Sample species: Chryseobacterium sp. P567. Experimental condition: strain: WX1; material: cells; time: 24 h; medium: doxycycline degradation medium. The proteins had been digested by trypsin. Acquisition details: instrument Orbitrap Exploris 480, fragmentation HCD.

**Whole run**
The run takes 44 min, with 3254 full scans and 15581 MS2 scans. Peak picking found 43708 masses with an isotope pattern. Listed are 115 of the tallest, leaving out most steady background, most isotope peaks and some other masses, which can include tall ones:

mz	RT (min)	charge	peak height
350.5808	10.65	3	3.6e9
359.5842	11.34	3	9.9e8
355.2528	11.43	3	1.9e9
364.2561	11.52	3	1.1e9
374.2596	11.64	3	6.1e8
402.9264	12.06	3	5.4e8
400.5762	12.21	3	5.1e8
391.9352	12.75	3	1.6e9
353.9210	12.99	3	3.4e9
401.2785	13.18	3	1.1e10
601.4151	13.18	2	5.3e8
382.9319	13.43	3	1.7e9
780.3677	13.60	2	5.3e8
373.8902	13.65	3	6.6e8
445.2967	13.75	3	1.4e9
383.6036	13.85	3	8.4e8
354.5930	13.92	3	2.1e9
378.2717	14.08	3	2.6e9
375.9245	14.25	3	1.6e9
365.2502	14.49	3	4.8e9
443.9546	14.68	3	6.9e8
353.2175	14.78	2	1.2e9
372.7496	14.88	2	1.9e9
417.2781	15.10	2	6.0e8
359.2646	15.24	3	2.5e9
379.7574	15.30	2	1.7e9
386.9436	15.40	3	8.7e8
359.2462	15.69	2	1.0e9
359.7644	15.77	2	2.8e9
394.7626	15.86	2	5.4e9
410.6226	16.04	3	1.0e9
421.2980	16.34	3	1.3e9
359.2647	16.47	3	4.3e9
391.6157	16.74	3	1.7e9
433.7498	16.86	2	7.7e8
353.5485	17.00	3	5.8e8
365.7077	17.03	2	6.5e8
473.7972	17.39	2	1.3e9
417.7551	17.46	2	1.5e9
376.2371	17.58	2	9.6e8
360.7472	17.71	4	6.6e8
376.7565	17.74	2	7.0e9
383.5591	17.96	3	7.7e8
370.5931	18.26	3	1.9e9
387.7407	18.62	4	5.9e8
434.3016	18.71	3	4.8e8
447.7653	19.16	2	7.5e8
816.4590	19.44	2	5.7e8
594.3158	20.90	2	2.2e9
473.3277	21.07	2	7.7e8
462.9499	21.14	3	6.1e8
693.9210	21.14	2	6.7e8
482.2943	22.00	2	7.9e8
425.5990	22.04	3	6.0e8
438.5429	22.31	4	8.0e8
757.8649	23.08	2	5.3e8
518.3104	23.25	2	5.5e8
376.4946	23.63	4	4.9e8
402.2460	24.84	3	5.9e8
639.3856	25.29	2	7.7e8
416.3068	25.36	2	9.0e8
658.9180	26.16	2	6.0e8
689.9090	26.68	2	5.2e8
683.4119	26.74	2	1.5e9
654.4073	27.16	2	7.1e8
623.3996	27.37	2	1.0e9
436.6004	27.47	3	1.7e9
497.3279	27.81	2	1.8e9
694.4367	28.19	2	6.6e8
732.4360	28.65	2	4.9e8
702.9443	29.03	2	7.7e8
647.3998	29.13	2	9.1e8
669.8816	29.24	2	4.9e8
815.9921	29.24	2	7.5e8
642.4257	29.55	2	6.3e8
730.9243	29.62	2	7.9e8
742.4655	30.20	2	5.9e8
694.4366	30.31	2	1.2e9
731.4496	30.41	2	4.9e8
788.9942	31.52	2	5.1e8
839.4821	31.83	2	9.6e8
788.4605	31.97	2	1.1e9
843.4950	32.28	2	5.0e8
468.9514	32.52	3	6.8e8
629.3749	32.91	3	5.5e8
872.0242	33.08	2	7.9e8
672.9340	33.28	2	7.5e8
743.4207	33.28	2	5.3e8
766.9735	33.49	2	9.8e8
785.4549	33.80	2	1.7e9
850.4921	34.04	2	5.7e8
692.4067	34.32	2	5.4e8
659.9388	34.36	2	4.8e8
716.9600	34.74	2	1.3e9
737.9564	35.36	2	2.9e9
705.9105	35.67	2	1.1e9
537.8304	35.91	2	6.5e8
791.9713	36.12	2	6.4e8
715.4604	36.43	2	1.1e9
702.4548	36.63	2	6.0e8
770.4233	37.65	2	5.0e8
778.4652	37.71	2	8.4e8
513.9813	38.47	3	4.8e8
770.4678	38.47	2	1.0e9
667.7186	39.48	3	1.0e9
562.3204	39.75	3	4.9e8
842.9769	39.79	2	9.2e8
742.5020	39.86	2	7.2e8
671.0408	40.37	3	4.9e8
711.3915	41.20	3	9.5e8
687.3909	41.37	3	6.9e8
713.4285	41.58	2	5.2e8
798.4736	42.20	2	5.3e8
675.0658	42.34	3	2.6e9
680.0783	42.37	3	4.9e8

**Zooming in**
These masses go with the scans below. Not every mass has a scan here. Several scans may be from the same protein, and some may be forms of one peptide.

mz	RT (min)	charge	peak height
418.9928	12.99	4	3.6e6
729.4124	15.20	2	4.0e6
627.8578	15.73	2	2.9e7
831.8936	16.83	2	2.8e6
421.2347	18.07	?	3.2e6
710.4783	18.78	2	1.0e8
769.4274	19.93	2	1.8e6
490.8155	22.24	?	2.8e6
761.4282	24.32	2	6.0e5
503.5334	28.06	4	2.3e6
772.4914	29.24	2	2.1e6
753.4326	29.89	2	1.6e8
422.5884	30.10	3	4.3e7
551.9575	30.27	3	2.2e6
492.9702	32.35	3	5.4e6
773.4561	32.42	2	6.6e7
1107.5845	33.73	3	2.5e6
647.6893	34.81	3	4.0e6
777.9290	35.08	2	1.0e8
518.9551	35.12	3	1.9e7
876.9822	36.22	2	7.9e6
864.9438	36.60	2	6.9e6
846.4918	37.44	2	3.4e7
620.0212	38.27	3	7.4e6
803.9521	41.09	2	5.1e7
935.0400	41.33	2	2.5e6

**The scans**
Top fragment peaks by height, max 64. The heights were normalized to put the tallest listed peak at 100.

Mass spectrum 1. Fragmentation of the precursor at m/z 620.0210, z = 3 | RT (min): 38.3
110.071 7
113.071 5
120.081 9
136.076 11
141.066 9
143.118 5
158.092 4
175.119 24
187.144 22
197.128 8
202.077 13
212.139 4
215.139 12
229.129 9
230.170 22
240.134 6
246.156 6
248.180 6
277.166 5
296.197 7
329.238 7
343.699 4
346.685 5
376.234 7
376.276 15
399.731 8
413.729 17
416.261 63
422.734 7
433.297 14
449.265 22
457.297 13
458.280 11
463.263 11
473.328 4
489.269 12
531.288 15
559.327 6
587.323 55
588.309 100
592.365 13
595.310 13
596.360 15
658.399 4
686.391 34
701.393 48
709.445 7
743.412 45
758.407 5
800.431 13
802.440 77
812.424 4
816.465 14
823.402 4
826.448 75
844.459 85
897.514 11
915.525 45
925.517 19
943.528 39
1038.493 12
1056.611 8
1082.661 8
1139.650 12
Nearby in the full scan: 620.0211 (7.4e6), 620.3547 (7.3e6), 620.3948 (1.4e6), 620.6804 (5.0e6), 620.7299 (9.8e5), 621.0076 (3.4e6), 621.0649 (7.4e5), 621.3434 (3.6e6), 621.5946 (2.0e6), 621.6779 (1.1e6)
Assigned peaks:
y1+ +R: 175.119
y2+ +A: 246.156
y4+ +GI: 416.261
y5+ +D: 531.288
y6+ +G: 588.309
y7+ +I: 701.393
y8+ +T: 802.440
y9+ +L: 915.525
b1+ +(+229.16)-V: 329.238
b2+ +E: 458.280
b3+ +E: 587.323
b4+ +V: 686.391
b5+ +G: 743.412
b6+ +T: 844.459
b7+ +V: 943.528
b8+ +L: 1056.611
y1-NH3+: 158.092
y2-NH3+: 229.129
y9-H2O+: 897.514
y9-H2O++: 449.265
b6-H2O+: 826.448
b7-H2O+: 925.517
b9-H2O+: 1139.650
a3+: 559.327
a4+: 658.399
a6+: 816.465
int LT-CO: 187.144
int LT-H2O: 197.128
int LT: 215.139
whole tag: 230.170
Top candidate: (+229.16)-VEEVGTVLTIGDGIAR (confidence 99%)
From: ATP synthase subunit alpha (atpA, A0A411DI82, Chryseobacterium indologenes)

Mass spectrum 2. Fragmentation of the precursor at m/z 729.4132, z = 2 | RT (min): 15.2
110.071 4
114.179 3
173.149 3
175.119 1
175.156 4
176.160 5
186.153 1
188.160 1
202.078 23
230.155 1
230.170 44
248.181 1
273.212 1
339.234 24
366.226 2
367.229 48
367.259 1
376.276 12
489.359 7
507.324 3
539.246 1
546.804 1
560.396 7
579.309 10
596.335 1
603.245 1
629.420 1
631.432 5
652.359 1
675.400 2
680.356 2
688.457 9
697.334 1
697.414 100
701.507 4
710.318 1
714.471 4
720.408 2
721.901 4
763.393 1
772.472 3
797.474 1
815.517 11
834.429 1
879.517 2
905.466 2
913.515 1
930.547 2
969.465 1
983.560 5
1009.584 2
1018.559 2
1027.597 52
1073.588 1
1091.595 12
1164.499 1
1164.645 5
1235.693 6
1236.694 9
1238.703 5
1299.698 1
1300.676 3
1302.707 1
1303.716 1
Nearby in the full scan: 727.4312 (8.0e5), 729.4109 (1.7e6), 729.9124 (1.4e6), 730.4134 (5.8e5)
Assigned peaks:
y1+ +K(+229.16): 376.276
y2+ +I: 489.359
y3+ +A: 560.396
y4+ +A: 631.432
y6+ +TM(+15.99): 879.517
y8+ +PD: 1091.595
b1+ +(+229.16)-H: 367.229
b3+ +PD: 579.309
b4+ +T: 680.356
b7+ +M(+15.99)AA: 969.465
y5-CH4SO+: 714.471
y6-CH4SO+: 815.517
y7-CH4SO+: 930.547
y8-CH4SO+: 1027.597
y8-H2O+: 1073.588
b5-CH4SO+: 763.393
b6-CH4SO+: 834.429
b7-CH4SO+: 905.466
a1+: 339.234
a4+: 652.359
precursor-CH4SO++: 697.414
precursor-H2O++: 720.408
int PDTM(+15.99)AA: 603.245
imm. H: 110.071
whole tag: 230.170
Top candidate: (+229.16)-HPDTM(+15.99)AAIK(+229.16) (confidence 99%)
From: ATP synthase subunit alpha (atpA, A0A411DI82, Chryseobacterium indologenes)

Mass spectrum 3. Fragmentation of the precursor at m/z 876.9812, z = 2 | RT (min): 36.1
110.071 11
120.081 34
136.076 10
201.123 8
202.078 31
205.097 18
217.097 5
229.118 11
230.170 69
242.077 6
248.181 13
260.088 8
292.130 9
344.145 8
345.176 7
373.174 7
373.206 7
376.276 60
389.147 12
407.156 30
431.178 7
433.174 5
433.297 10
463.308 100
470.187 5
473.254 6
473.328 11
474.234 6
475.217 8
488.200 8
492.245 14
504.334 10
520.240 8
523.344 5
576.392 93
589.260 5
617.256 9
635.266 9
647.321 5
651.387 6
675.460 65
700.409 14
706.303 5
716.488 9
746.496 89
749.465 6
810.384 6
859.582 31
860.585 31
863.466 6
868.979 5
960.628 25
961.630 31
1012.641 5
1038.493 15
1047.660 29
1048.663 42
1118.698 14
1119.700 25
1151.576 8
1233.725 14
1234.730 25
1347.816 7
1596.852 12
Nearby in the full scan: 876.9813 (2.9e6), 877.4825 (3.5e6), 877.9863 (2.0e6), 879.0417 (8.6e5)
Assigned peaks:
y1+ +K(+229.16): 376.276
y2+ +S: 463.308
y3+ +I: 576.392
y4+ +V: 675.460
y5+ +A: 746.496
y6+ +L: 859.582
y7+ +T: 960.628
y8+ +S: 1047.660
y9+ +A: 1118.698
y10+ +D: 1233.725
b2+ +FG: 205.097
b3+ +S: 292.130
b4+ +D: 407.156
b5+ +L: 520.240
b6+ +D: 635.266
b7+ +A: 706.303
b4-H2O+: 389.147
b6-H2O+: 617.256
a5+: 492.245
int IS: 201.123
int DL: 229.118
int GSD-H2O: 242.077
int GSD: 260.088
int DLD: 344.145
int GSDL: 373.174
int ASTL: 373.206
int SDLD: 431.178
imm. F: 120.081
whole tag: 230.170
y6+ M+1: 860.585
Top candidate: FGSDLDASTLAVISK(+229.16) (confidence 99%)
From: ATP synthase subunit alpha (atpA, A0A411DI82, Chryseobacterium indologenes)

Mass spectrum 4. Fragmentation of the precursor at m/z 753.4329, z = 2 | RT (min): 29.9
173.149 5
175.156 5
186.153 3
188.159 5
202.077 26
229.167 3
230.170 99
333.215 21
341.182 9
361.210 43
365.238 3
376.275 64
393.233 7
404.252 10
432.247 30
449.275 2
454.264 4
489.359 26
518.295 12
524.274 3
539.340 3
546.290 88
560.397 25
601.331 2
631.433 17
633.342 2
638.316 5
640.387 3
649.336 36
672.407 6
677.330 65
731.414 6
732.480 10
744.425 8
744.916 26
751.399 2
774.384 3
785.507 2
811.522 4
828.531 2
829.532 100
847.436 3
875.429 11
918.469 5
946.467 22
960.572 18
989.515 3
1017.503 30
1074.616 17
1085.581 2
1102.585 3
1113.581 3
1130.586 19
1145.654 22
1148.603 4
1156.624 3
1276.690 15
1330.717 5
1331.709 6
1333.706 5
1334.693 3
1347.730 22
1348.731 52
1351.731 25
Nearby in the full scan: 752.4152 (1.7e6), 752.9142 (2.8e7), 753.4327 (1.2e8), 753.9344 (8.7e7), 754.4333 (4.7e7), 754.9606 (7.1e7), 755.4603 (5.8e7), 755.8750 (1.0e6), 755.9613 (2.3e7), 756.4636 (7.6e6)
Assigned peaks:
y1+ +K(+229.16): 376.275
y2+ +I: 489.359
y3+ +A: 560.397
y4+ +A: 631.433
y5+ +T: 732.480
y6+ +P: 829.532
y7+ +M: 960.572
y8+ +N: 1074.616
y9+ +A: 1145.654
b1+ +(+229.16)-M: 361.210
b2+ +A: 432.247
b3+ +N: 546.290
b4+ +M: 677.330
b5+ +P: 774.384
b6+ +T: 875.429
b7+ +A: 946.467
b8+ +A: 1017.503
b9+ +I: 1130.586
y6-H2O+: 811.522
a1+: 333.215
a2+: 404.252
a3+: 518.295
a4+: 649.336
a6+: 847.436
a7+: 918.469
a8+: 989.515
precursor-H2O++: 744.425
precursor-NH3++: 744.916
int PTAA: 341.182
int PTAAI: 454.264
whole tag: 230.170
Top candidate: (+229.16)-MANMPTAAIK(+229.16) (confidence 99%)
From: Enoyl-CoA hydratase (EU348_20050, A0A411DSP0, Chryseobacterium indologenes)

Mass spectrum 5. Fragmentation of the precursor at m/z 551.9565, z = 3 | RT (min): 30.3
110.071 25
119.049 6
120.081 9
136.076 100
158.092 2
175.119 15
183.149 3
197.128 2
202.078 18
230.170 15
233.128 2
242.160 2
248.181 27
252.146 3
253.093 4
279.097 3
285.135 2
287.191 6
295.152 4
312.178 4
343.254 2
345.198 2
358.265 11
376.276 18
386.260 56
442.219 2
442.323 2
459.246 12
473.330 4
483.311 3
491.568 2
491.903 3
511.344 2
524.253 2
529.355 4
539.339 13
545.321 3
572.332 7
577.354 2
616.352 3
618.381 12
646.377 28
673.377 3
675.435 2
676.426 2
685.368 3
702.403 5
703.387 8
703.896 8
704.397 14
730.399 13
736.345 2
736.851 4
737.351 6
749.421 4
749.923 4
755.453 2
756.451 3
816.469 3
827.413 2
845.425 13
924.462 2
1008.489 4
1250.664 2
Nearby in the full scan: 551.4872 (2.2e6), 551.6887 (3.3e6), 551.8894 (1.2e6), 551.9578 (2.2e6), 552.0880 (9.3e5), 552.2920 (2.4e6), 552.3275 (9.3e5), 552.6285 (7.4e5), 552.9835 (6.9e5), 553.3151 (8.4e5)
Assigned peaks:
y1+ +R: 175.119
y2+ +H: 312.178
y3+ +F: 459.246
y4+ +I: 572.332
y5+ +T: 673.377
y6+ +G: 730.399
y7+ +D: 845.425
y8+ +Y: 1008.489
b1+ +(+229.16)-G: 287.191
b2+ +V: 386.260
b3+ +P: 483.311
b4+ +Y: 646.377
b6+ +YD: 924.462
y1-NH3+: 158.092
y2-NH3+: 295.152
y3-NH3+: 442.219
y7-H2O+: 827.413
a2+: 358.265
a4+: 618.381
int VP: 197.128
int YD: 279.097
int FH: 285.135
imm. H: 110.071
imm. F: 120.081
imm. Y: 136.076
whole tag: 230.170
Top candidate: (+229.16)-GVPYYDGTIFHR (confidence 99%)
From: peptidylprolyl isomerase (EU348_21225, A0A411DUA7, Chryseobacterium indologenes)

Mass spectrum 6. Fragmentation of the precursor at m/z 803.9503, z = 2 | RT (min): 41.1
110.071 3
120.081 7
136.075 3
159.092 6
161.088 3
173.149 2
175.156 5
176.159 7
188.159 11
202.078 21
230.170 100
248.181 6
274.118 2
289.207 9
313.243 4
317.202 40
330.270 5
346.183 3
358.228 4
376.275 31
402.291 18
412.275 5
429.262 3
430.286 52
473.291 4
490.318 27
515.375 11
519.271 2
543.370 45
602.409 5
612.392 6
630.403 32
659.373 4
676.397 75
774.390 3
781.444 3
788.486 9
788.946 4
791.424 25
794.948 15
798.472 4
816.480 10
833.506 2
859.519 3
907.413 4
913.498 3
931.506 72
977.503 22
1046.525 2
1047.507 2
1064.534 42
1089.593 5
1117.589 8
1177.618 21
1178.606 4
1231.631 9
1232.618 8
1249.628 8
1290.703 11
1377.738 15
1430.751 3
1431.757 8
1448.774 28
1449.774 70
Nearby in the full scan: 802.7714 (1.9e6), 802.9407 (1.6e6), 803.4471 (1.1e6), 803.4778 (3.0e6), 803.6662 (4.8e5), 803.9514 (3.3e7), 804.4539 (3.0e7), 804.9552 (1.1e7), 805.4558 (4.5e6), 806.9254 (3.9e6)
Assigned peaks:
y1+ +K(+229.16): 376.275
y2+ +N: 490.318
y3+ +W: 676.397
y4+ +D: 791.424
y5+ +W: 977.503
y6+ +S: 1064.534
y7+ +L: 1177.618
y8+ +L: 1290.703
b1+ +(+229.16)-S: 317.202
b2+ +L: 430.286
b3+ +L: 543.370
b4+ +S: 630.403
b5+ +W: 816.480
b6+ +D: 931.506
b7+ +W: 1117.589
b8+ +N: 1231.631
y2-NH3+: 473.291
y3-NH3+: 659.373
y4-NH3+: 774.390
y6-H2O+: 1046.525
y6-NH3+: 1047.507
b2-H2O+: 412.275
b4-H2O+: 612.392
b5-H2O+: 798.472
b6-H2O+: 913.498
a1+: 289.207
a2+: 402.291
a3+: 515.375
a4+: 602.409
a5+: 788.486
a7+: 1089.593
precursor-H2O++: 794.948
int SW: 274.118
imm. W: 159.092
whole tag: 230.170
Top candidate: (+229.16)-SLLSWDWNK(+229.16) (confidence 99%)
From: TonB-dependent receptor (EU348_04490, A0A411DJE1, Chryseobacterium indologenes)

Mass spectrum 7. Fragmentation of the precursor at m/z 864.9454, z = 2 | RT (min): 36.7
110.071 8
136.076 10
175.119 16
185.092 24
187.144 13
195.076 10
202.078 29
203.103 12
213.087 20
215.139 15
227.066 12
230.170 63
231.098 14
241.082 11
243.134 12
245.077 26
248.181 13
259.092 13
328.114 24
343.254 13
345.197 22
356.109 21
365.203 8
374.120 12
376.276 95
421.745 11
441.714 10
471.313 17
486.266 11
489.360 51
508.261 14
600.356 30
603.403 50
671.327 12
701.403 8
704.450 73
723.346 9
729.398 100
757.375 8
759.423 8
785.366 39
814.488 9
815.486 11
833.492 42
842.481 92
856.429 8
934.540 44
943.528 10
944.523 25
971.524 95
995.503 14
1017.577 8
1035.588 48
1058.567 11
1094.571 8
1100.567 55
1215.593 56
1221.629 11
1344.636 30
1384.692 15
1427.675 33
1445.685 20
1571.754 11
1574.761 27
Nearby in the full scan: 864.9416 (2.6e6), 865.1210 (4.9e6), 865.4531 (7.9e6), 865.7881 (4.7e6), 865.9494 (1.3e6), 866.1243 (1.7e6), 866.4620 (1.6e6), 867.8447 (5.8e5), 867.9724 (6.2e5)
Assigned peaks:
y1+ +R: 175.119
y8+: 944.523
y9+ +N: 1058.567
y10+ +Y: 1221.629
y11+ +Y: 1384.692
b1+ +(+229.16)-D: 345.197
b2+ +Y: 508.261
b3+ +Y: 671.327
b4+ +N: 785.366
b6+ +PL: 995.503
b7+ +V: 1094.571
y4-H2O+: 486.266
a4+: 757.375
precursor-NH3++: 856.429
imm. Y: 136.076
whole tag: 230.170
Top candidate: (+229.16)-DYYNPLVMEVTR (confidence 90%)
From: Enoyl-CoA hydratase (EU348_20050, A0A411DSP0, Chryseobacterium indologenes)

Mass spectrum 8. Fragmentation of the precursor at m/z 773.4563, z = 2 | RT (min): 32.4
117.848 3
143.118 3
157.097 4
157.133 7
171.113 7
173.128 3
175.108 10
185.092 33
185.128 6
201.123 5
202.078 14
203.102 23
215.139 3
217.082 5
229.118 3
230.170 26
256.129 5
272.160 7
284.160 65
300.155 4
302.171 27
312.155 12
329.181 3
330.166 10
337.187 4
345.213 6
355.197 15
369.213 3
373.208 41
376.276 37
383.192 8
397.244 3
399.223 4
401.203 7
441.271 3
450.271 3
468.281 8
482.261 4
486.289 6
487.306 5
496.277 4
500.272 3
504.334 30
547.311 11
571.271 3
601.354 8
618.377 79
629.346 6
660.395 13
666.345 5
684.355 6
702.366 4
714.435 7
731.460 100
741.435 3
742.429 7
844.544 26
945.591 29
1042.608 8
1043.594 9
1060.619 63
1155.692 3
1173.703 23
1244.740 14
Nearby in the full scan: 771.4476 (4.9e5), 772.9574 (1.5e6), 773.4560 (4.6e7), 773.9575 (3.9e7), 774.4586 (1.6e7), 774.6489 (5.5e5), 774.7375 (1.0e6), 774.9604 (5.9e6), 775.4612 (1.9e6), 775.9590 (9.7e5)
Assigned peaks:
y1+ +K(+229.16): 376.276
y2+ +Q: 504.334
y3+ +N: 618.377
y4+ +I: 731.460
y5+ +I: 844.544
y6+ +T: 945.591
y7+ +D: 1060.619
y8+ +I: 1173.703
y9+ +A: 1244.740
b2+ +TT: 203.102
b3+ +V: 302.171
b4+ +A: 373.208
b5+ +I: 486.289
b7+ +DT: 702.366
y2-NH3+: 487.306
y3-NH3+: 601.354
y4-NH3+: 714.435
y7-H2O+: 1042.608
y7-NH3+: 1043.594
y8-H2O+: 1155.692
b2-H2O+: 185.092
b3-H2O+: 284.160
b4-H2O+: 355.197
b5-H2O+: 468.281
b7-H2O+: 684.355
a2+: 175.108
a4+: 345.213
int VA-CO: 143.118
int AI-CO: 157.133
int VA: 171.113
int TV-CO: 173.128
int AI: 185.128
int TV: 201.123
int TI: 215.139
int DT: 217.082
int ID: 229.118
int TVA: 272.160
int AID: 300.155
int IDT-H2O: 312.155
int IDT: 330.166
int VAID: 399.223
int AIDT: 401.203
whole tag: 230.170
Top candidate: TTVAIDTIINQK(+229.16) (confidence 99%)
From: ATP synthase subunit alpha (atpA, A0A411DI82, Chryseobacterium indologenes)

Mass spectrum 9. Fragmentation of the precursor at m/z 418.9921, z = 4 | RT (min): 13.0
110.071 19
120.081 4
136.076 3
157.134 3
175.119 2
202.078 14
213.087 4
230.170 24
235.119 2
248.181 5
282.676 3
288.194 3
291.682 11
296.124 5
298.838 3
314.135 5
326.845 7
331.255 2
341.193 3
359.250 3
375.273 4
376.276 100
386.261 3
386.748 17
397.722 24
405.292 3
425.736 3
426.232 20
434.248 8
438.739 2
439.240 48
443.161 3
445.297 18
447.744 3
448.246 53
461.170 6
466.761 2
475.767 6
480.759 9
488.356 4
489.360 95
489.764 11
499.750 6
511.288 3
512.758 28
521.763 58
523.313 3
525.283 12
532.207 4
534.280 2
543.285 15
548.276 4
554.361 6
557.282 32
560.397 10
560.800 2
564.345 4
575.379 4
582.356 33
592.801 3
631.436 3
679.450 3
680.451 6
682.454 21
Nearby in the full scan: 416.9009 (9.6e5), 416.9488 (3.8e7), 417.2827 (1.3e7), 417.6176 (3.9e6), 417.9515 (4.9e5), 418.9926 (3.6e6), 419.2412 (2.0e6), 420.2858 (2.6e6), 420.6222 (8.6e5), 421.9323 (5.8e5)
Compared with scan 2, this peptide measures about 215.13 Da heavier. Shared peaks include that scan's y1+, y2+, y3+ and y4+. Shifted by that mass: that scan's b1+ to 582.356 (b3+ here).
Assigned peaks:
y1+ +K(+229.16): 376.276
y2+ +I: 489.360
y3+ +A: 560.397
y4+ +A: 631.436
b2+ +SK(+229.16): 445.297
b3+ +H: 582.356
b3++: 291.682
b5++ +PD: 397.722
b6++ +T: 448.246
b7++ +M(+15.99): 521.763
b8++ +A: 557.282
b9++ +A: 592.801
y1-NH3+: 359.250
b3-H2O+: 564.345
b3-H2O++: 282.676
b6-H2O++: 439.240
b7-H2O++: 512.758
b8-H2O++: 548.276
a3+: 554.361
int PD: 213.087
int HP: 235.119
int PDT-H2O: 296.124
int PDT: 314.135
int PDTM(+15.99): 461.170
int PDTM(+15.99)A: 532.207
imm. H: 110.071
whole tag: 230.170
Top candidate: SK(+229.16)HPDTM(+15.99)AAIK(+229.16) (confidence 99%)
From: ATP synthase subunit alpha (atpA, A0A411DI82, Chryseobacterium indologenes)

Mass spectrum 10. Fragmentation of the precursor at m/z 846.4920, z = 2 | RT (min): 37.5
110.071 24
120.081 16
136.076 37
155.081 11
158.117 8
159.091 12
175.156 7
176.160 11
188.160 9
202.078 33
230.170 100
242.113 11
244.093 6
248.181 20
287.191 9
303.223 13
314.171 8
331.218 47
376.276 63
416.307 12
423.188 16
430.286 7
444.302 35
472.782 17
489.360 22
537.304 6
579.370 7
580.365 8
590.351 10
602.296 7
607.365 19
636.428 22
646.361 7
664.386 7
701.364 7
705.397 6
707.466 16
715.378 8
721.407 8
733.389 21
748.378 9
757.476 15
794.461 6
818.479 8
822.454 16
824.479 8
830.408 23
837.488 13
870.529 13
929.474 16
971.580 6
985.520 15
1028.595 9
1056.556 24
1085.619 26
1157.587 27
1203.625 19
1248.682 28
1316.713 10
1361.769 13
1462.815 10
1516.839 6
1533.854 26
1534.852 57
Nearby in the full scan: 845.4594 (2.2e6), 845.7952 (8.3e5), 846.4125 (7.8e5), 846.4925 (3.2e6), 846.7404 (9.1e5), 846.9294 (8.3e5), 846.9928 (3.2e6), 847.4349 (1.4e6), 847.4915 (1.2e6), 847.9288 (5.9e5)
Assigned peaks:
y1+ +K(+229.16): 376.276
y2+ +L: 489.360
y3+ +F: 636.428
y4+ +A: 707.466
y5+ +Y: 870.529
y6+ +T: 971.580
y7+ +G: 1028.595
y8+ +G: 1085.619
y9+ +Y: 1248.682
y10+ +I: 1361.769
b1+ +(+229.16)-T: 331.218
b2+ +I: 444.302
b3+ +Y: 607.365
b4+ +G: 664.386
b5+ +G: 721.407
b6+ +T: 822.454
b7+ +Y: 985.520
b8+ +A: 1056.556
b9+ +F: 1203.625
b10+ +L: 1316.713
a1+: 303.223
a2+: 416.307
a3+: 579.370
a6+: 794.461
precursor-H2O++: 837.488
imm. F: 120.081
imm. Y: 136.076
whole tag: 230.170
Top candidate: (+229.16)-TIYGGTYAFLK(+229.16) (confidence 99%)
From: Aminotransferase class I/II-fold pyridoxal phosphate-dependent enzyme (EU348_08380, A0A411DLP4, Chryseobacterium indologenes)

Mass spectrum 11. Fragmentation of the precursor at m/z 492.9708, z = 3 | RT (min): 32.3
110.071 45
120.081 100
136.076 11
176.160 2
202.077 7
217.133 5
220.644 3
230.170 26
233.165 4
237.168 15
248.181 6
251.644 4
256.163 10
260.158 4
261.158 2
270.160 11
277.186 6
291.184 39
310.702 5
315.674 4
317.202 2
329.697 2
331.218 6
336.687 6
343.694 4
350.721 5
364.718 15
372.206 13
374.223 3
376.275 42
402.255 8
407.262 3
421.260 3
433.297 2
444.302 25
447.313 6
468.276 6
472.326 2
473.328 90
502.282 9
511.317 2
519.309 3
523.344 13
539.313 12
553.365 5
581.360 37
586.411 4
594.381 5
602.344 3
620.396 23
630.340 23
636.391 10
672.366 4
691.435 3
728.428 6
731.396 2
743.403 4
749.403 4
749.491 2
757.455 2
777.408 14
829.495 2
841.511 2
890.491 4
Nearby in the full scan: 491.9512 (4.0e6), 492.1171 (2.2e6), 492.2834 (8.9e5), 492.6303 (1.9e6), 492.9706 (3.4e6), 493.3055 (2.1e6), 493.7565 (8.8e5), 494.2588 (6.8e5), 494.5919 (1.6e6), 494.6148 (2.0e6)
Assigned peaks:
y1+ +K(+229.16): 376.275
y2+ +P: 473.328
y2++: 237.168
y3+ +Y: 636.391
b1+ +(+229.16)-T: 331.218
b2+ +L: 444.302
b3+ +H: 581.360
b3++: 291.184
b4+ +F: 728.428
b4++: 364.718
b5+ +L: 841.511
b5++: 421.260
a3+: 553.365
int FL-CO: 233.165
int FL: 261.158
imm. H: 110.071
imm. F: 120.081
imm. Y: 136.076
whole tag: 230.170
Top candidate: (+229.16)-TLHFLYPK(+229.16) (confidence 99%)
From: Tyrosine-protein phosphatase (EU348_04855, A0A411DJH6, Chryseobacterium indologenes)

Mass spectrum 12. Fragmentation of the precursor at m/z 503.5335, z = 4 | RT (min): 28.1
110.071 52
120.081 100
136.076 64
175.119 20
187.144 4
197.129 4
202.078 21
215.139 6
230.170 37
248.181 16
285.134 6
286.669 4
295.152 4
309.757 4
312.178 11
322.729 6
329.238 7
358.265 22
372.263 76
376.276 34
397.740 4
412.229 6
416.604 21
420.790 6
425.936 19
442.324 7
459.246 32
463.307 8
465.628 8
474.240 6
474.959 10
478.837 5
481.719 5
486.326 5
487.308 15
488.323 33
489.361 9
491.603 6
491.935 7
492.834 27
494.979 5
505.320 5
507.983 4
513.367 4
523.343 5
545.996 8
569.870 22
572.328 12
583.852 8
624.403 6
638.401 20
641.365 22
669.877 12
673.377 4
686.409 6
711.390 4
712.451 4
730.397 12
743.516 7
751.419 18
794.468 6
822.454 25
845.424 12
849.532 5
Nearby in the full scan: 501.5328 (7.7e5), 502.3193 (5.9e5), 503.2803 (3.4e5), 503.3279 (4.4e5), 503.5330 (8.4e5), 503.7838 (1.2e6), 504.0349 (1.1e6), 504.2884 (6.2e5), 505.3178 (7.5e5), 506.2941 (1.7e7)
Against scan 5, this peptide measures about 357.26 Da heavier. Recurring here: that scan's y1+, y2+, y3+, y4+, y5+, y6+ and y7+. Moved by the same mass: that scan's b2+ to 743.516 (b3+ here).
Assigned peaks:
y1+ +R: 175.119
y2+ +H: 312.178
y3+ +F: 459.246
y4+ +I: 572.328
y4++: 286.669
y5+ +T: 673.377
y6+ +G: 730.397
y7+ +D: 845.424
b2++ +(+229.16)-K(+229.16)G: 322.729
b3+ +V: 743.516
b3++: 372.263
b4++ +P: 420.790
b6++ +YY: 583.852
b7++ +D: 641.365
b8++ +G: 669.877
y2-NH3+: 295.152
b9-H2O++: 711.390
int TI-CO: 187.144
int VP: 197.129
int TI: 215.139
int FH: 285.134
imm. H: 110.071
imm. F: 120.081
imm. Y: 136.076
whole tag: 230.170
Top candidate: (+229.16)-K(+229.16)GVPYYDGTIFHR (confidence 99%)
From: peptidylprolyl isomerase (EU348_21225, A0A411DUA7, Chryseobacterium indologenes)

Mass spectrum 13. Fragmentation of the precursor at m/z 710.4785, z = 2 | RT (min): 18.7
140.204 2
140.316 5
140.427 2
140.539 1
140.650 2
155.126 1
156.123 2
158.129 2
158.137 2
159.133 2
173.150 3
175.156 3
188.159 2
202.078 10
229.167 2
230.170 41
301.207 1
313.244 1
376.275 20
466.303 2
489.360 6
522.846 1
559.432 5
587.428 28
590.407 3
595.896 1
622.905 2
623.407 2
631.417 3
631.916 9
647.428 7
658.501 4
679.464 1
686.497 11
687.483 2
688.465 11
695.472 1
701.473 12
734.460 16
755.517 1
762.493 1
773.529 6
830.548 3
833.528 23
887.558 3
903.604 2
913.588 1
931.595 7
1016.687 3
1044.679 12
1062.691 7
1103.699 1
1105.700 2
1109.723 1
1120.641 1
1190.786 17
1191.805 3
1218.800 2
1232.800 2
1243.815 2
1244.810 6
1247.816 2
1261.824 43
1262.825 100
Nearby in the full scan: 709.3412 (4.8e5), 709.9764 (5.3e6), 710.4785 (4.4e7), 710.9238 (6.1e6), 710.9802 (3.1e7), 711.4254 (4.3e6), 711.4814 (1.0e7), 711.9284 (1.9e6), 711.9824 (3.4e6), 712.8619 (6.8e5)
Assigned peaks:
y1+ +K(+229.16): 376.275
y2+ +L: 489.360
y3+ +T: 590.407
y4+ +G: 647.428
y5+ +S: 734.460
y6+ +V: 833.528
b1+ +(+229.16)-K(+229.16): 587.428
b2+ +V: 686.497
b3+ +S: 773.529
b4+ +G: 830.548
b5+ +T: 931.595
b5++: 466.303
b6+ +L: 1044.679
b6++: 522.846
b3-H2O+: 755.517
b5-H2O+: 913.588
a1+: 559.432
a2+: 658.501
a5+: 903.604
a6+: 1016.687
precursor-H2O++: 701.473
whole tag: 230.170
Top candidate: (+229.16)-K(+229.16)VSGTLK(+229.16) (confidence 99%)
From: ATP synthase subunit alpha (atpA, A0A411DI82, Chryseobacterium indologenes)

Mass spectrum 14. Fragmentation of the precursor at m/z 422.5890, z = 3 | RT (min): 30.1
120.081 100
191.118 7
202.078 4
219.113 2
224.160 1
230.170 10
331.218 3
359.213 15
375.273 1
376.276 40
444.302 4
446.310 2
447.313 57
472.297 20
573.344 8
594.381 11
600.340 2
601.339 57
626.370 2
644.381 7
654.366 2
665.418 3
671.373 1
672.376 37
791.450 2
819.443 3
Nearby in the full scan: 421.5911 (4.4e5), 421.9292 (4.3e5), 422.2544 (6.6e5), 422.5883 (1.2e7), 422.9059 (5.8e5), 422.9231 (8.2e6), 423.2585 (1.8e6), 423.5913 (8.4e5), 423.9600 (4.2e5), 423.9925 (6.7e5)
Assigned peaks:
y1+ +K(+229.16): 376.276
y2+ +A: 447.313
y2++: 224.160
y3+ +F: 594.381
y4+ +A: 665.418
b1+ +(+229.16)-E: 359.213
b2+ +L: 472.297
b3+ +E: 601.339
b4+ +A: 672.376
b5+ +F: 819.443
b4-H2O+: 654.366
a1+: 331.218
a2+: 444.302
a3+: 573.344
a4+: 644.381
a5+: 791.450
int AF-CO: 191.118
int AF: 219.113
imm. F: 120.081
whole tag: 230.170
Top candidate: (+229.16)-ELEAFAK(+229.16) (confidence 99%)
From: ATP synthase subunit alpha (atpA, A0A411DI82, Chryseobacterium indologenes)

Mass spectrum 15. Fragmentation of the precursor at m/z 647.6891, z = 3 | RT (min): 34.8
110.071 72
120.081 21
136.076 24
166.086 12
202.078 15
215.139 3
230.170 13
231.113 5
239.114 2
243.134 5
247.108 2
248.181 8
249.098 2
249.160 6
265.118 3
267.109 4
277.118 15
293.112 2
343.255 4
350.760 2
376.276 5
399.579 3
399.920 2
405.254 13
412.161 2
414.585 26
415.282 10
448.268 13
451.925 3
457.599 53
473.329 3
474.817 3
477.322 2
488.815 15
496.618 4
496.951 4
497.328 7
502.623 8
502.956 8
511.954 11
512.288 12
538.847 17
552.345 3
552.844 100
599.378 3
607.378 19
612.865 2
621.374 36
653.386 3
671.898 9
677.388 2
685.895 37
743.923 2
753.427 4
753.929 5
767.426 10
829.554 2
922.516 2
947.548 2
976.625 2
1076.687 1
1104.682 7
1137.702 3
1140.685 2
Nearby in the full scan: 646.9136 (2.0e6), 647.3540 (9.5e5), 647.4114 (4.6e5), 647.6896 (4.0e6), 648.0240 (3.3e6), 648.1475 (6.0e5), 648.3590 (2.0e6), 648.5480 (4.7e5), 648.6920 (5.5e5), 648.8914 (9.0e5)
Assigned peaks:
y1+ +F: 166.086
b1+ +(+229.16)-I: 343.255
b2++ +K(+229.16): 350.760
b3+ +E: 829.554
b3++: 415.282
b4+ +F: 976.625
b4++: 488.815
b5+ +Q: 1104.682
b5++: 552.844
b6++ +H: 621.374
b7++ +E: 685.895
b8++ +Y: 767.426
y2-H2O+: 277.118
b6-NH3++: 612.865
b7-NH3++: 677.388
a5+: 1076.687
int IE-CO: 215.139
int HE-CO: 239.114
int IE: 243.134
int HE-H2O: 249.098
int EY-CO: 265.118
int HE: 267.109
int EY: 293.112
imm. H: 110.071
imm. F: 120.081
imm. Y: 136.076
whole tag: 230.170
Top candidate: (+229.16)-IK(+229.16)EFQHEYIEF (confidence 99%)
From: ATP synthase subunit alpha (atpA, A0A411DI82, Chryseobacterium indologenes)

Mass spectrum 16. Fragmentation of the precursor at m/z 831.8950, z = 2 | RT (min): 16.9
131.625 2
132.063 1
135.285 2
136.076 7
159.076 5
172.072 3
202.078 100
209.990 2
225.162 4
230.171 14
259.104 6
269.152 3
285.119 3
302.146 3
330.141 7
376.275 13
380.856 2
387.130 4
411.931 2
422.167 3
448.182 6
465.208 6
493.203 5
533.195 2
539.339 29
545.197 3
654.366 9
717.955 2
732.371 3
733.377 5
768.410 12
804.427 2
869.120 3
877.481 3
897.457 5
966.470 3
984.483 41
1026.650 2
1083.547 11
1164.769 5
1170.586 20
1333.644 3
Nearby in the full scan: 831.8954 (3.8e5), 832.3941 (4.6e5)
Assigned peaks:
y1+ +K(+229.16): 376.275
y2+ +Y: 539.339
y3+ +D: 654.366
y4+ +N: 768.410
y5+ +E: 897.457
y6+ +S: 984.483
y7+ +V: 1083.547
y8+ +S: 1170.586
y9+ +Y: 1333.644
b2+ +AS: 159.076
b4+ +GN: 330.141
b5+ +Y: 493.203
y6-H2O+: 966.470
a4+: 302.146
a5+: 465.208
int GN: 172.072
int SGN: 259.104
int SGNY: 422.167
imm. Y: 136.076
whole tag: 230.171
Top candidate: ASGNYSVSENDYK(+229.16) (confidence 99%)
From: TonB-dependent receptor (EU348_04490, A0A411DJE1, Chryseobacterium indologenes)

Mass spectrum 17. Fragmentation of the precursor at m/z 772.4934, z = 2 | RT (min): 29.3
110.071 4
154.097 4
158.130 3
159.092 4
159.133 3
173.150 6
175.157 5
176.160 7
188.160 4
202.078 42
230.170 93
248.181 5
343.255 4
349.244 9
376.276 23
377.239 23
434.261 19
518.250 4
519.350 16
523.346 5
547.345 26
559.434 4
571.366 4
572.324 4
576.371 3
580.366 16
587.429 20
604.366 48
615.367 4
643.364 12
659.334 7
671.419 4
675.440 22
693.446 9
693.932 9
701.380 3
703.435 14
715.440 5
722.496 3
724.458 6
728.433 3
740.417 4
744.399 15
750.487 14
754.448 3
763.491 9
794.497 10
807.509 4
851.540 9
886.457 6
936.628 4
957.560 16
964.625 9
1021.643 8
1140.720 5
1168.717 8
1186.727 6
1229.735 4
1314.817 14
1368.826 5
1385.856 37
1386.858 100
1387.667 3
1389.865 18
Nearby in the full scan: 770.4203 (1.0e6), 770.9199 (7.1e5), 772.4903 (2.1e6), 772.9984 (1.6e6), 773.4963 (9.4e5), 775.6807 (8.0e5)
Assigned peaks:
y1+ +K(+229.16): 376.276
y2+ +F: 523.346
y3+ +G: 580.366
y4+ +L: 693.446
y5+ +T: 794.497
y6+ +Y: 957.560
b1+ +(+229.16)-K(+229.16): 587.429
b2+ +Y: 750.487
b3+ +T: 851.540
b4+ +L: 964.625
b5+ +G: 1021.643
b6+ +F: 1168.717
y4-H2O+: 675.440
a1+: 559.434
a2+: 722.496
a4+: 936.628
a6+: 1140.720
precursor-H2O++: 763.491
whole tag: 230.170
Top candidate: (+229.16)-K(+229.16)YTLGFK(+229.16) (confidence 99%)
From: TonB-dependent receptor (EU348_04490, A0A411DJE1, Chryseobacterium indologenes)

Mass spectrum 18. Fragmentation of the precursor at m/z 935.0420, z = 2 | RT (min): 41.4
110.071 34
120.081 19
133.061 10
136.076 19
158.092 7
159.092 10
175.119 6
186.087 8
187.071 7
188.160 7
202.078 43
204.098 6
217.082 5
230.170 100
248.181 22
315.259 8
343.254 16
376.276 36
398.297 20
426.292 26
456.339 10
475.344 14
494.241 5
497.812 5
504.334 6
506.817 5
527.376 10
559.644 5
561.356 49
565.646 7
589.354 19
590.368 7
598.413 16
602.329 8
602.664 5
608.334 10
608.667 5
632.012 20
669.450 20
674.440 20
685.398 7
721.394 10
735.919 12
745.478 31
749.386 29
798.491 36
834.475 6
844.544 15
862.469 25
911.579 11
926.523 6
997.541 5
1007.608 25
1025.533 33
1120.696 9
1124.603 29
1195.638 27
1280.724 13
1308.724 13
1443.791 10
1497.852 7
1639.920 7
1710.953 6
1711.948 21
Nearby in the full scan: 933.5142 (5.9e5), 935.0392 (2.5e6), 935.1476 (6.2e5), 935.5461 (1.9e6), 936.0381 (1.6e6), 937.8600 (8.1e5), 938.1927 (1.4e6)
Assigned peaks:
y1+ +K(+229.16): 376.276
y2+ +Q: 504.334
y3+ +G: 561.356
y4+ +I: 674.440
y5+ +A: 745.478
y6+ +V: 844.544
y7+ +Y: 1007.608
y8+ +I: 1120.696
y9+ +C(+57.02): 1280.724
y10+ +Y: 1443.791
b2+ +(+229.16)-PV: 426.292
b3+ +Y: 589.354
b4+ +C(+57.02): 749.386
b5+ +I: 862.469
b6+ +Y: 1025.533
b7+ +V: 1124.603
b8+ +A: 1195.638
b9+ +I: 1308.724
a2+: 398.297
a4+: 721.394
a5+: 834.475
a6+: 997.541
precursor-NH3++: 926.523
int GQ-CO: 158.092
int GQ: 186.087
imm. Y: 136.076
whole tag: 230.170
Top candidate: (+229.16)-PVYC(+57.02)IYVAIGQK(+229.16) (confidence 99%)
From: ATP synthase subunit alpha (atpA, A0A411DI82, Chryseobacterium indologenes)

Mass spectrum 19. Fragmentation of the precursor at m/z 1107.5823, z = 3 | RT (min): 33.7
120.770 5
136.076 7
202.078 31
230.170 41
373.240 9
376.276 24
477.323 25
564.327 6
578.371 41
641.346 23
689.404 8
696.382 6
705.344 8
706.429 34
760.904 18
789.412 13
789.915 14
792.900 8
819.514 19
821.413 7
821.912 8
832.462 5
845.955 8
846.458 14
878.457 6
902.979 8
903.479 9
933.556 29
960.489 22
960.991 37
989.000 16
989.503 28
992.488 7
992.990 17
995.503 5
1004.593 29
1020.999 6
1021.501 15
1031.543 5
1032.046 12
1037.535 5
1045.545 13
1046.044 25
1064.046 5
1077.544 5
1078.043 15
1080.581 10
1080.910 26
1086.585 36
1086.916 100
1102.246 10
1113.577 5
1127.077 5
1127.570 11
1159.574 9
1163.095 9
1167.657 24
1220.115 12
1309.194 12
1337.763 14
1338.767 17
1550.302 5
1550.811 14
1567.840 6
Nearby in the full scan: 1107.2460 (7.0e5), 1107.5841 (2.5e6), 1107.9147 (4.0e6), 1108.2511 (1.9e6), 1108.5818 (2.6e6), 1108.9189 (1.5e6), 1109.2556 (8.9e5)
Assigned peaks:
y1+ +K(+229.16): 376.276
y2+ +T: 477.323
y3+ +T: 578.371
y4+ +Q: 706.429
y5+ +L: 819.514
y6+ +N: 933.556
y7+ +A: 1004.593
y8+ +Y: 1167.657
y10+ +GL: 1337.763
b4+: 705.344
b9++: 792.900
b10++ +G: 821.413
b13++ +LND: 992.488
b14++ +G: 1020.999
b15++ +L: 1077.544
y4-NH3+: 689.404
b4-CH4SO+: 641.346
imm. Y: 136.076
whole tag: 230.170
b10++ M+1: 821.912
y10+ M+1: 1338.767
Top candidate: (+229.16)-M(+15.99)NVDK(+229.16)ETYEGLNDGLYANLQTTK(+229.16) (confidence 99%)
From: peptidylprolyl isomerase (EU348_21225, A0A411DUA7, Chryseobacterium indologenes)

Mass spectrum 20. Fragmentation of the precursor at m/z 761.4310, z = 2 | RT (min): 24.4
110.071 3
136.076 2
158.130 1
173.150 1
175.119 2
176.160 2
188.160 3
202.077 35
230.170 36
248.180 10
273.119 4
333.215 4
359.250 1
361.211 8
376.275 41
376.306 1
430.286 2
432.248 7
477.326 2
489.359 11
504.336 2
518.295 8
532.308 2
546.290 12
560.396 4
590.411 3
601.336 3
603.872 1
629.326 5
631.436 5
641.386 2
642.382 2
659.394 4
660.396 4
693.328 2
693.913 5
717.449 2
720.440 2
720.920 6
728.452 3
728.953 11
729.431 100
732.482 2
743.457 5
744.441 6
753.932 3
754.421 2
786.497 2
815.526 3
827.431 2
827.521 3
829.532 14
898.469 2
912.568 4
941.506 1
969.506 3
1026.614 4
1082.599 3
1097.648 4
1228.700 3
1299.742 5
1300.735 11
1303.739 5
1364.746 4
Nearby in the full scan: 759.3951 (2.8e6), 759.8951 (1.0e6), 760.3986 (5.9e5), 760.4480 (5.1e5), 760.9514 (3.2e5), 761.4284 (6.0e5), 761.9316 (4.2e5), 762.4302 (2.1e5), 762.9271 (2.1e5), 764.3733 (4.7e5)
Relative to scan 4, this peptide measures about 16.00 Da heavier. The peaks in common include that scan's b2+, b3+, y1+, y2+, y3+, y4+, y5+ and y6+. Moved by the same mass: scan 4's b4+ to 693.328.
Assigned peaks:
y1+ +K(+229.16): 376.275
y2+ +I: 489.359
y3+ +A: 560.396
y4+ +A: 631.436
y5+ +T: 732.482
y6+ +P: 829.532
b1+ +(+229.16)-M: 361.211
b2+ +A: 432.248
b3+ +N: 546.290
b4+ +M(+15.99): 693.328
y1-NH3+: 359.250
y7-CH4SO+: 912.568
y8-CH4SO+: 1026.614
y9-CH4SO+: 1097.648
b4-CH4SO+: 629.326
b6-CH4SO+: 827.431
b7-CH4SO+: 898.469
b8-CH4SO+: 969.506
a1+: 333.215
a3+: 518.295
precursor-CH4SO++: 729.431
whole tag: 230.170
Top candidate: (+229.16)-MANM(+15.99)PTAAIK(+229.16) (confidence 99%)
From: Enoyl-CoA hydratase (EU348_20050, A0A411DSP0, Chryseobacterium indologenes)

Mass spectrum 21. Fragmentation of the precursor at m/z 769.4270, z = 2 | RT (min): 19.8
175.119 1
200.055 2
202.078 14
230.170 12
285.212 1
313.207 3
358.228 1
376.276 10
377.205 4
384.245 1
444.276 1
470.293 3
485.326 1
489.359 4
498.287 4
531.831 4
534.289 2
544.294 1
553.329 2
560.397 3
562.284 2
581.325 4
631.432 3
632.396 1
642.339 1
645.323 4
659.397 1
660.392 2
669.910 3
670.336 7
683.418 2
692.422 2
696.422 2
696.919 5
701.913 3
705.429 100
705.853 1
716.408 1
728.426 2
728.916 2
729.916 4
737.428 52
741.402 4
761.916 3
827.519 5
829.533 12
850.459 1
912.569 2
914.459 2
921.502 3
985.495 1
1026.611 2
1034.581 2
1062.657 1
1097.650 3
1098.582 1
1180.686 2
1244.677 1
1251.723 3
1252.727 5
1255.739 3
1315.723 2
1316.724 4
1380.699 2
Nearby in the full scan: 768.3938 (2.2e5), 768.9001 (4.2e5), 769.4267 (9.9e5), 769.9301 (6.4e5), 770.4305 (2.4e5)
Compared with scan 20, this peptide measures about 15.99 Da heavier. Recurring here: that scan's y1+, y2+, y3+, y4+ and y6+. Moved by the same mass: scan 20's b1+ to 377.205, b3+ to 562.284.
Assigned peaks:
y1+ +K(+229.16): 376.276
y2+ +I: 489.359
y3+ +A: 560.397
y4+ +A: 631.432
y6+ +PT: 829.533
y9++ +ANM(+15.99): 581.325
b1+ +(+229.16)-M(+15.99): 377.205
b3+ +AN: 562.284
y5-NH3++: 358.228
y7-CH4SO+: 912.569
y8-CH4SO+: 1026.611
y9-CH4SO+: 1097.650
b2-CH4SO+: 384.245
b3-CH4SO+: 498.287
b4-CH4SO+: 645.323
b7-CH4SO+: 914.459
b8-CH4SO+: 985.495
b9-CH4SO+: 1098.582
a3+: 534.289
precursor-CH4SO++: 737.428
whole tag: 230.170
Top candidate: (+229.16)-M(+15.99)ANM(+15.99)PTAAIK(+229.16) (confidence 90%)
From: Enoyl-CoA hydratase (EU348_20050, A0A411DSP0, Chryseobacterium indologenes)

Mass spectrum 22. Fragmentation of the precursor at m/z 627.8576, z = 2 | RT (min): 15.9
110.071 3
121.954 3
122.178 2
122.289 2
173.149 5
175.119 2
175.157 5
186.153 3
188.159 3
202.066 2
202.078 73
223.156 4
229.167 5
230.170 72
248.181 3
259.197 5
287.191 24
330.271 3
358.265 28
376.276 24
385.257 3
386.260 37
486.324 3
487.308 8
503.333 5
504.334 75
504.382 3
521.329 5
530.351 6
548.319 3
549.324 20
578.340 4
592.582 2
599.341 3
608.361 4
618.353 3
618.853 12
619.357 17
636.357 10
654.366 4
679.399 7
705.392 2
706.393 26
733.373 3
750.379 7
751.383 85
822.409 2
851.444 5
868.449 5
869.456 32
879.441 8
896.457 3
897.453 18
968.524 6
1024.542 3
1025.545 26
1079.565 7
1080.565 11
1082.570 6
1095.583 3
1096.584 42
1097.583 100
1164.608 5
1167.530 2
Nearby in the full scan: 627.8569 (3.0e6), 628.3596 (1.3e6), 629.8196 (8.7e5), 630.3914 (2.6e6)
Assigned peaks: -
Top candidate: none found

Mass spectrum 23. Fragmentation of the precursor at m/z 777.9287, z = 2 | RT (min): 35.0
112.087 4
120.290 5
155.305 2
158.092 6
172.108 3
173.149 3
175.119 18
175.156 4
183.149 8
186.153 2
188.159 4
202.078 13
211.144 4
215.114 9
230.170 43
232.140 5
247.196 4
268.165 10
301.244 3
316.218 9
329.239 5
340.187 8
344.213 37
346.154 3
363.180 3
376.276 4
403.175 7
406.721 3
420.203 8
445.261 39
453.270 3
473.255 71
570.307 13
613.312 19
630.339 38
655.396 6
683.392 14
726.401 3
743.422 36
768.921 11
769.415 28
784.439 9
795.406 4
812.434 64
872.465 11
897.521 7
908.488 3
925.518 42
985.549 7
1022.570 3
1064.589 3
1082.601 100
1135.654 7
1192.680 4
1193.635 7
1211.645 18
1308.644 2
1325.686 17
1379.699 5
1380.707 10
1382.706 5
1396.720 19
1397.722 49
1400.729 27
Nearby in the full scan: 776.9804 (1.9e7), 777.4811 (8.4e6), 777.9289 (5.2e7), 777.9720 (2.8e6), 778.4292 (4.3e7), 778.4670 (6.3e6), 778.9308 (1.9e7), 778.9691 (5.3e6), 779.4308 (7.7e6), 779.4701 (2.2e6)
Assigned peaks:
y1+ +R: 175.119
y2+ +G: 232.140
y3+ +M: 363.180
y4+ +G: 420.203
y6+ +PI: 630.339
y7+ +I: 743.422
y8+ +E: 872.465
y9+ +I: 985.549
y10+ +P: 1082.601
y11+ +E: 1211.645
b1+ +(+229.16)-N: 344.213
b2+ +E: 473.255
b3+ +P: 570.307
b4+ +I: 683.392
b5+ +E: 812.434
b6+ +I: 925.518
b7+ +P: 1022.570
b8+ +I: 1135.654
b9+ +G: 1192.680
y1-NH3+: 158.092
y2-NH3+: 215.114
y3-NH3+: 346.154
y4-NH3+: 403.175
y6-NH3+: 613.312
y7-NH3+: 726.401
y10-H2O+: 1064.589
y11-H2O+: 1193.635
b5-NH3+: 795.406
b6-NH3+: 908.488
a1+: 316.218
a2+: 445.261
a4+: 655.396
a5+: 784.439
a6+: 897.521
precursor-H2O++: 768.921
precursor-NH3++: 769.415
int PI-CO: 183.149
int PI: 211.144
int PIG: 268.165
int EPI: 340.187
int PIEI: 453.270
imm. R-NH3: 112.087
whole tag: 230.170
Top candidate: (+229.16)-NEPIEIPIGMGR (confidence 99%)
From: peptidylprolyl isomerase (EU348_21225, A0A411DUA7, Chryseobacterium indologenes)

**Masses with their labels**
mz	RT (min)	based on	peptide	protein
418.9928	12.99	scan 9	SK(+229.16)HPDTM(+15.99)AAIK(+229.16)	atpA
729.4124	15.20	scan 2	(+229.16)-HPDTM(+15.99)AAIK(+229.16)	atpA
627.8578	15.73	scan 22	not assigned	-
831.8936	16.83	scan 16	ASGNYSVSENDYK(+229.16)	TonB-dependent receptor (A0A411DJE1)
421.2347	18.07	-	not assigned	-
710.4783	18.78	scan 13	(+229.16)-K(+229.16)VSGTLK(+229.16)	atpA
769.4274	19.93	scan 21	(+229.16)-M(+15.99)ANM(+15.99)PTAAIK(+229.16)	Enoyl-CoA hydratase (A0A411DSP0)
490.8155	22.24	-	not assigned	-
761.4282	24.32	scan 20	(+229.16)-MANM(+15.99)PTAAIK(+229.16)	Enoyl-CoA hydratase (A0A411DSP0)
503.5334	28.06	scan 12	(+229.16)-K(+229.16)GVPYYDGTIFHR	peptidylprolyl isomerase (A0A411DUA7)
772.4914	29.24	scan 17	(+229.16)-K(+229.16)YTLGFK(+229.16)	TonB-dependent receptor (A0A411DJE1)
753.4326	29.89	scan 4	(+229.16)-MANMPTAAIK(+229.16)	Enoyl-CoA hydratase (A0A411DSP0)
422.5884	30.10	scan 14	(+229.16)-ELEAFAK(+229.16)	atpA
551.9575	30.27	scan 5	(+229.16)-GVPYYDGTIFHR	peptidylprolyl isomerase (A0A411DUA7)
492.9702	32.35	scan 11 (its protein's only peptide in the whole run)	(+229.16)-TLHFLYPK(+229.16)	Tyrosine-protein phosphatase (A0A411DJH6) (rests on one peptide)
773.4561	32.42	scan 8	TTVAIDTIINQK(+229.16)	atpA
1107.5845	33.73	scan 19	(+229.16)-M(+15.99)NVDK(+229.16)ETYEGLNDGLYANLQTTK(+229.16)	peptidylprolyl isomerase (A0A411DUA7)
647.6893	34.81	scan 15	(+229.16)-IK(+229.16)EFQHEYIEF	atpA
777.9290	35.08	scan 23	(+229.16)-NEPIEIPIGMGR	peptidylprolyl isomerase (A0A411DUA7)
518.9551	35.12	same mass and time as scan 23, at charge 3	(+229.16)-NEPIEIPIGMGR	peptidylprolyl isomerase (A0A411DUA7)
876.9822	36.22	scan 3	FGSDLDASTLAVISK(+229.16)	atpA
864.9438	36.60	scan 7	(+229.16)-DYYNPLVMEVTR	Enoyl-CoA hydratase (A0A411DSP0)
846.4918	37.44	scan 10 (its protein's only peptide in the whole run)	(+229.16)-TIYGGTYAFLK(+229.16)	Aminotransferase class I/II-fold pyridoxal phosphate-dependent enzyme (A0A411DLP4) (rests on one peptide)
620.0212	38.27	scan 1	(+229.16)-VEEVGTVLTIGDGIAR	atpA
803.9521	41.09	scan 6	(+229.16)-SLLSWDWNK(+229.16)	TonB-dependent receptor (A0A411DJE1)
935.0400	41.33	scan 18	(+229.16)-PVYC(+57.02)IYVAIGQK(+229.16)	atpA

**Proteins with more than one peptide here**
- Scans 1, 2, 3, 8, 9, 13, 14, 15 and 18: 9 peptides of ATP synthase subunit alpha (atpA, A0A411DI82, Chryseobacterium indologenes). These scans cover residues 26-41, 178-189, 197-208, 402-408, 416-437, 478-488 and 491-501 of its 525 residues.
- Scans 4, 7, 20 and 21: 2 peptides of Enoyl-CoA hydratase (EU348_20050, A0A411DSP0, Chryseobacterium indologenes). These scans cover residues 90-101 and 205-214 of its 266 residues.
- Scans 5, 12, 19 and 23: 4 peptides of peptidylprolyl isomerase (EU348_21225, A0A411DUA7, Chryseobacterium indologenes). These scans cover residues 10-32, 66-78 and 290-301 of its 354 residues.
- Scans 6, 16 and 17: 3 peptides of TonB-dependent receptor (EU348_04490, A0A411DJE1, Chryseobacterium indologenes). These scans cover residues 185-197, 261-269 and 572-578 of its 608 residues.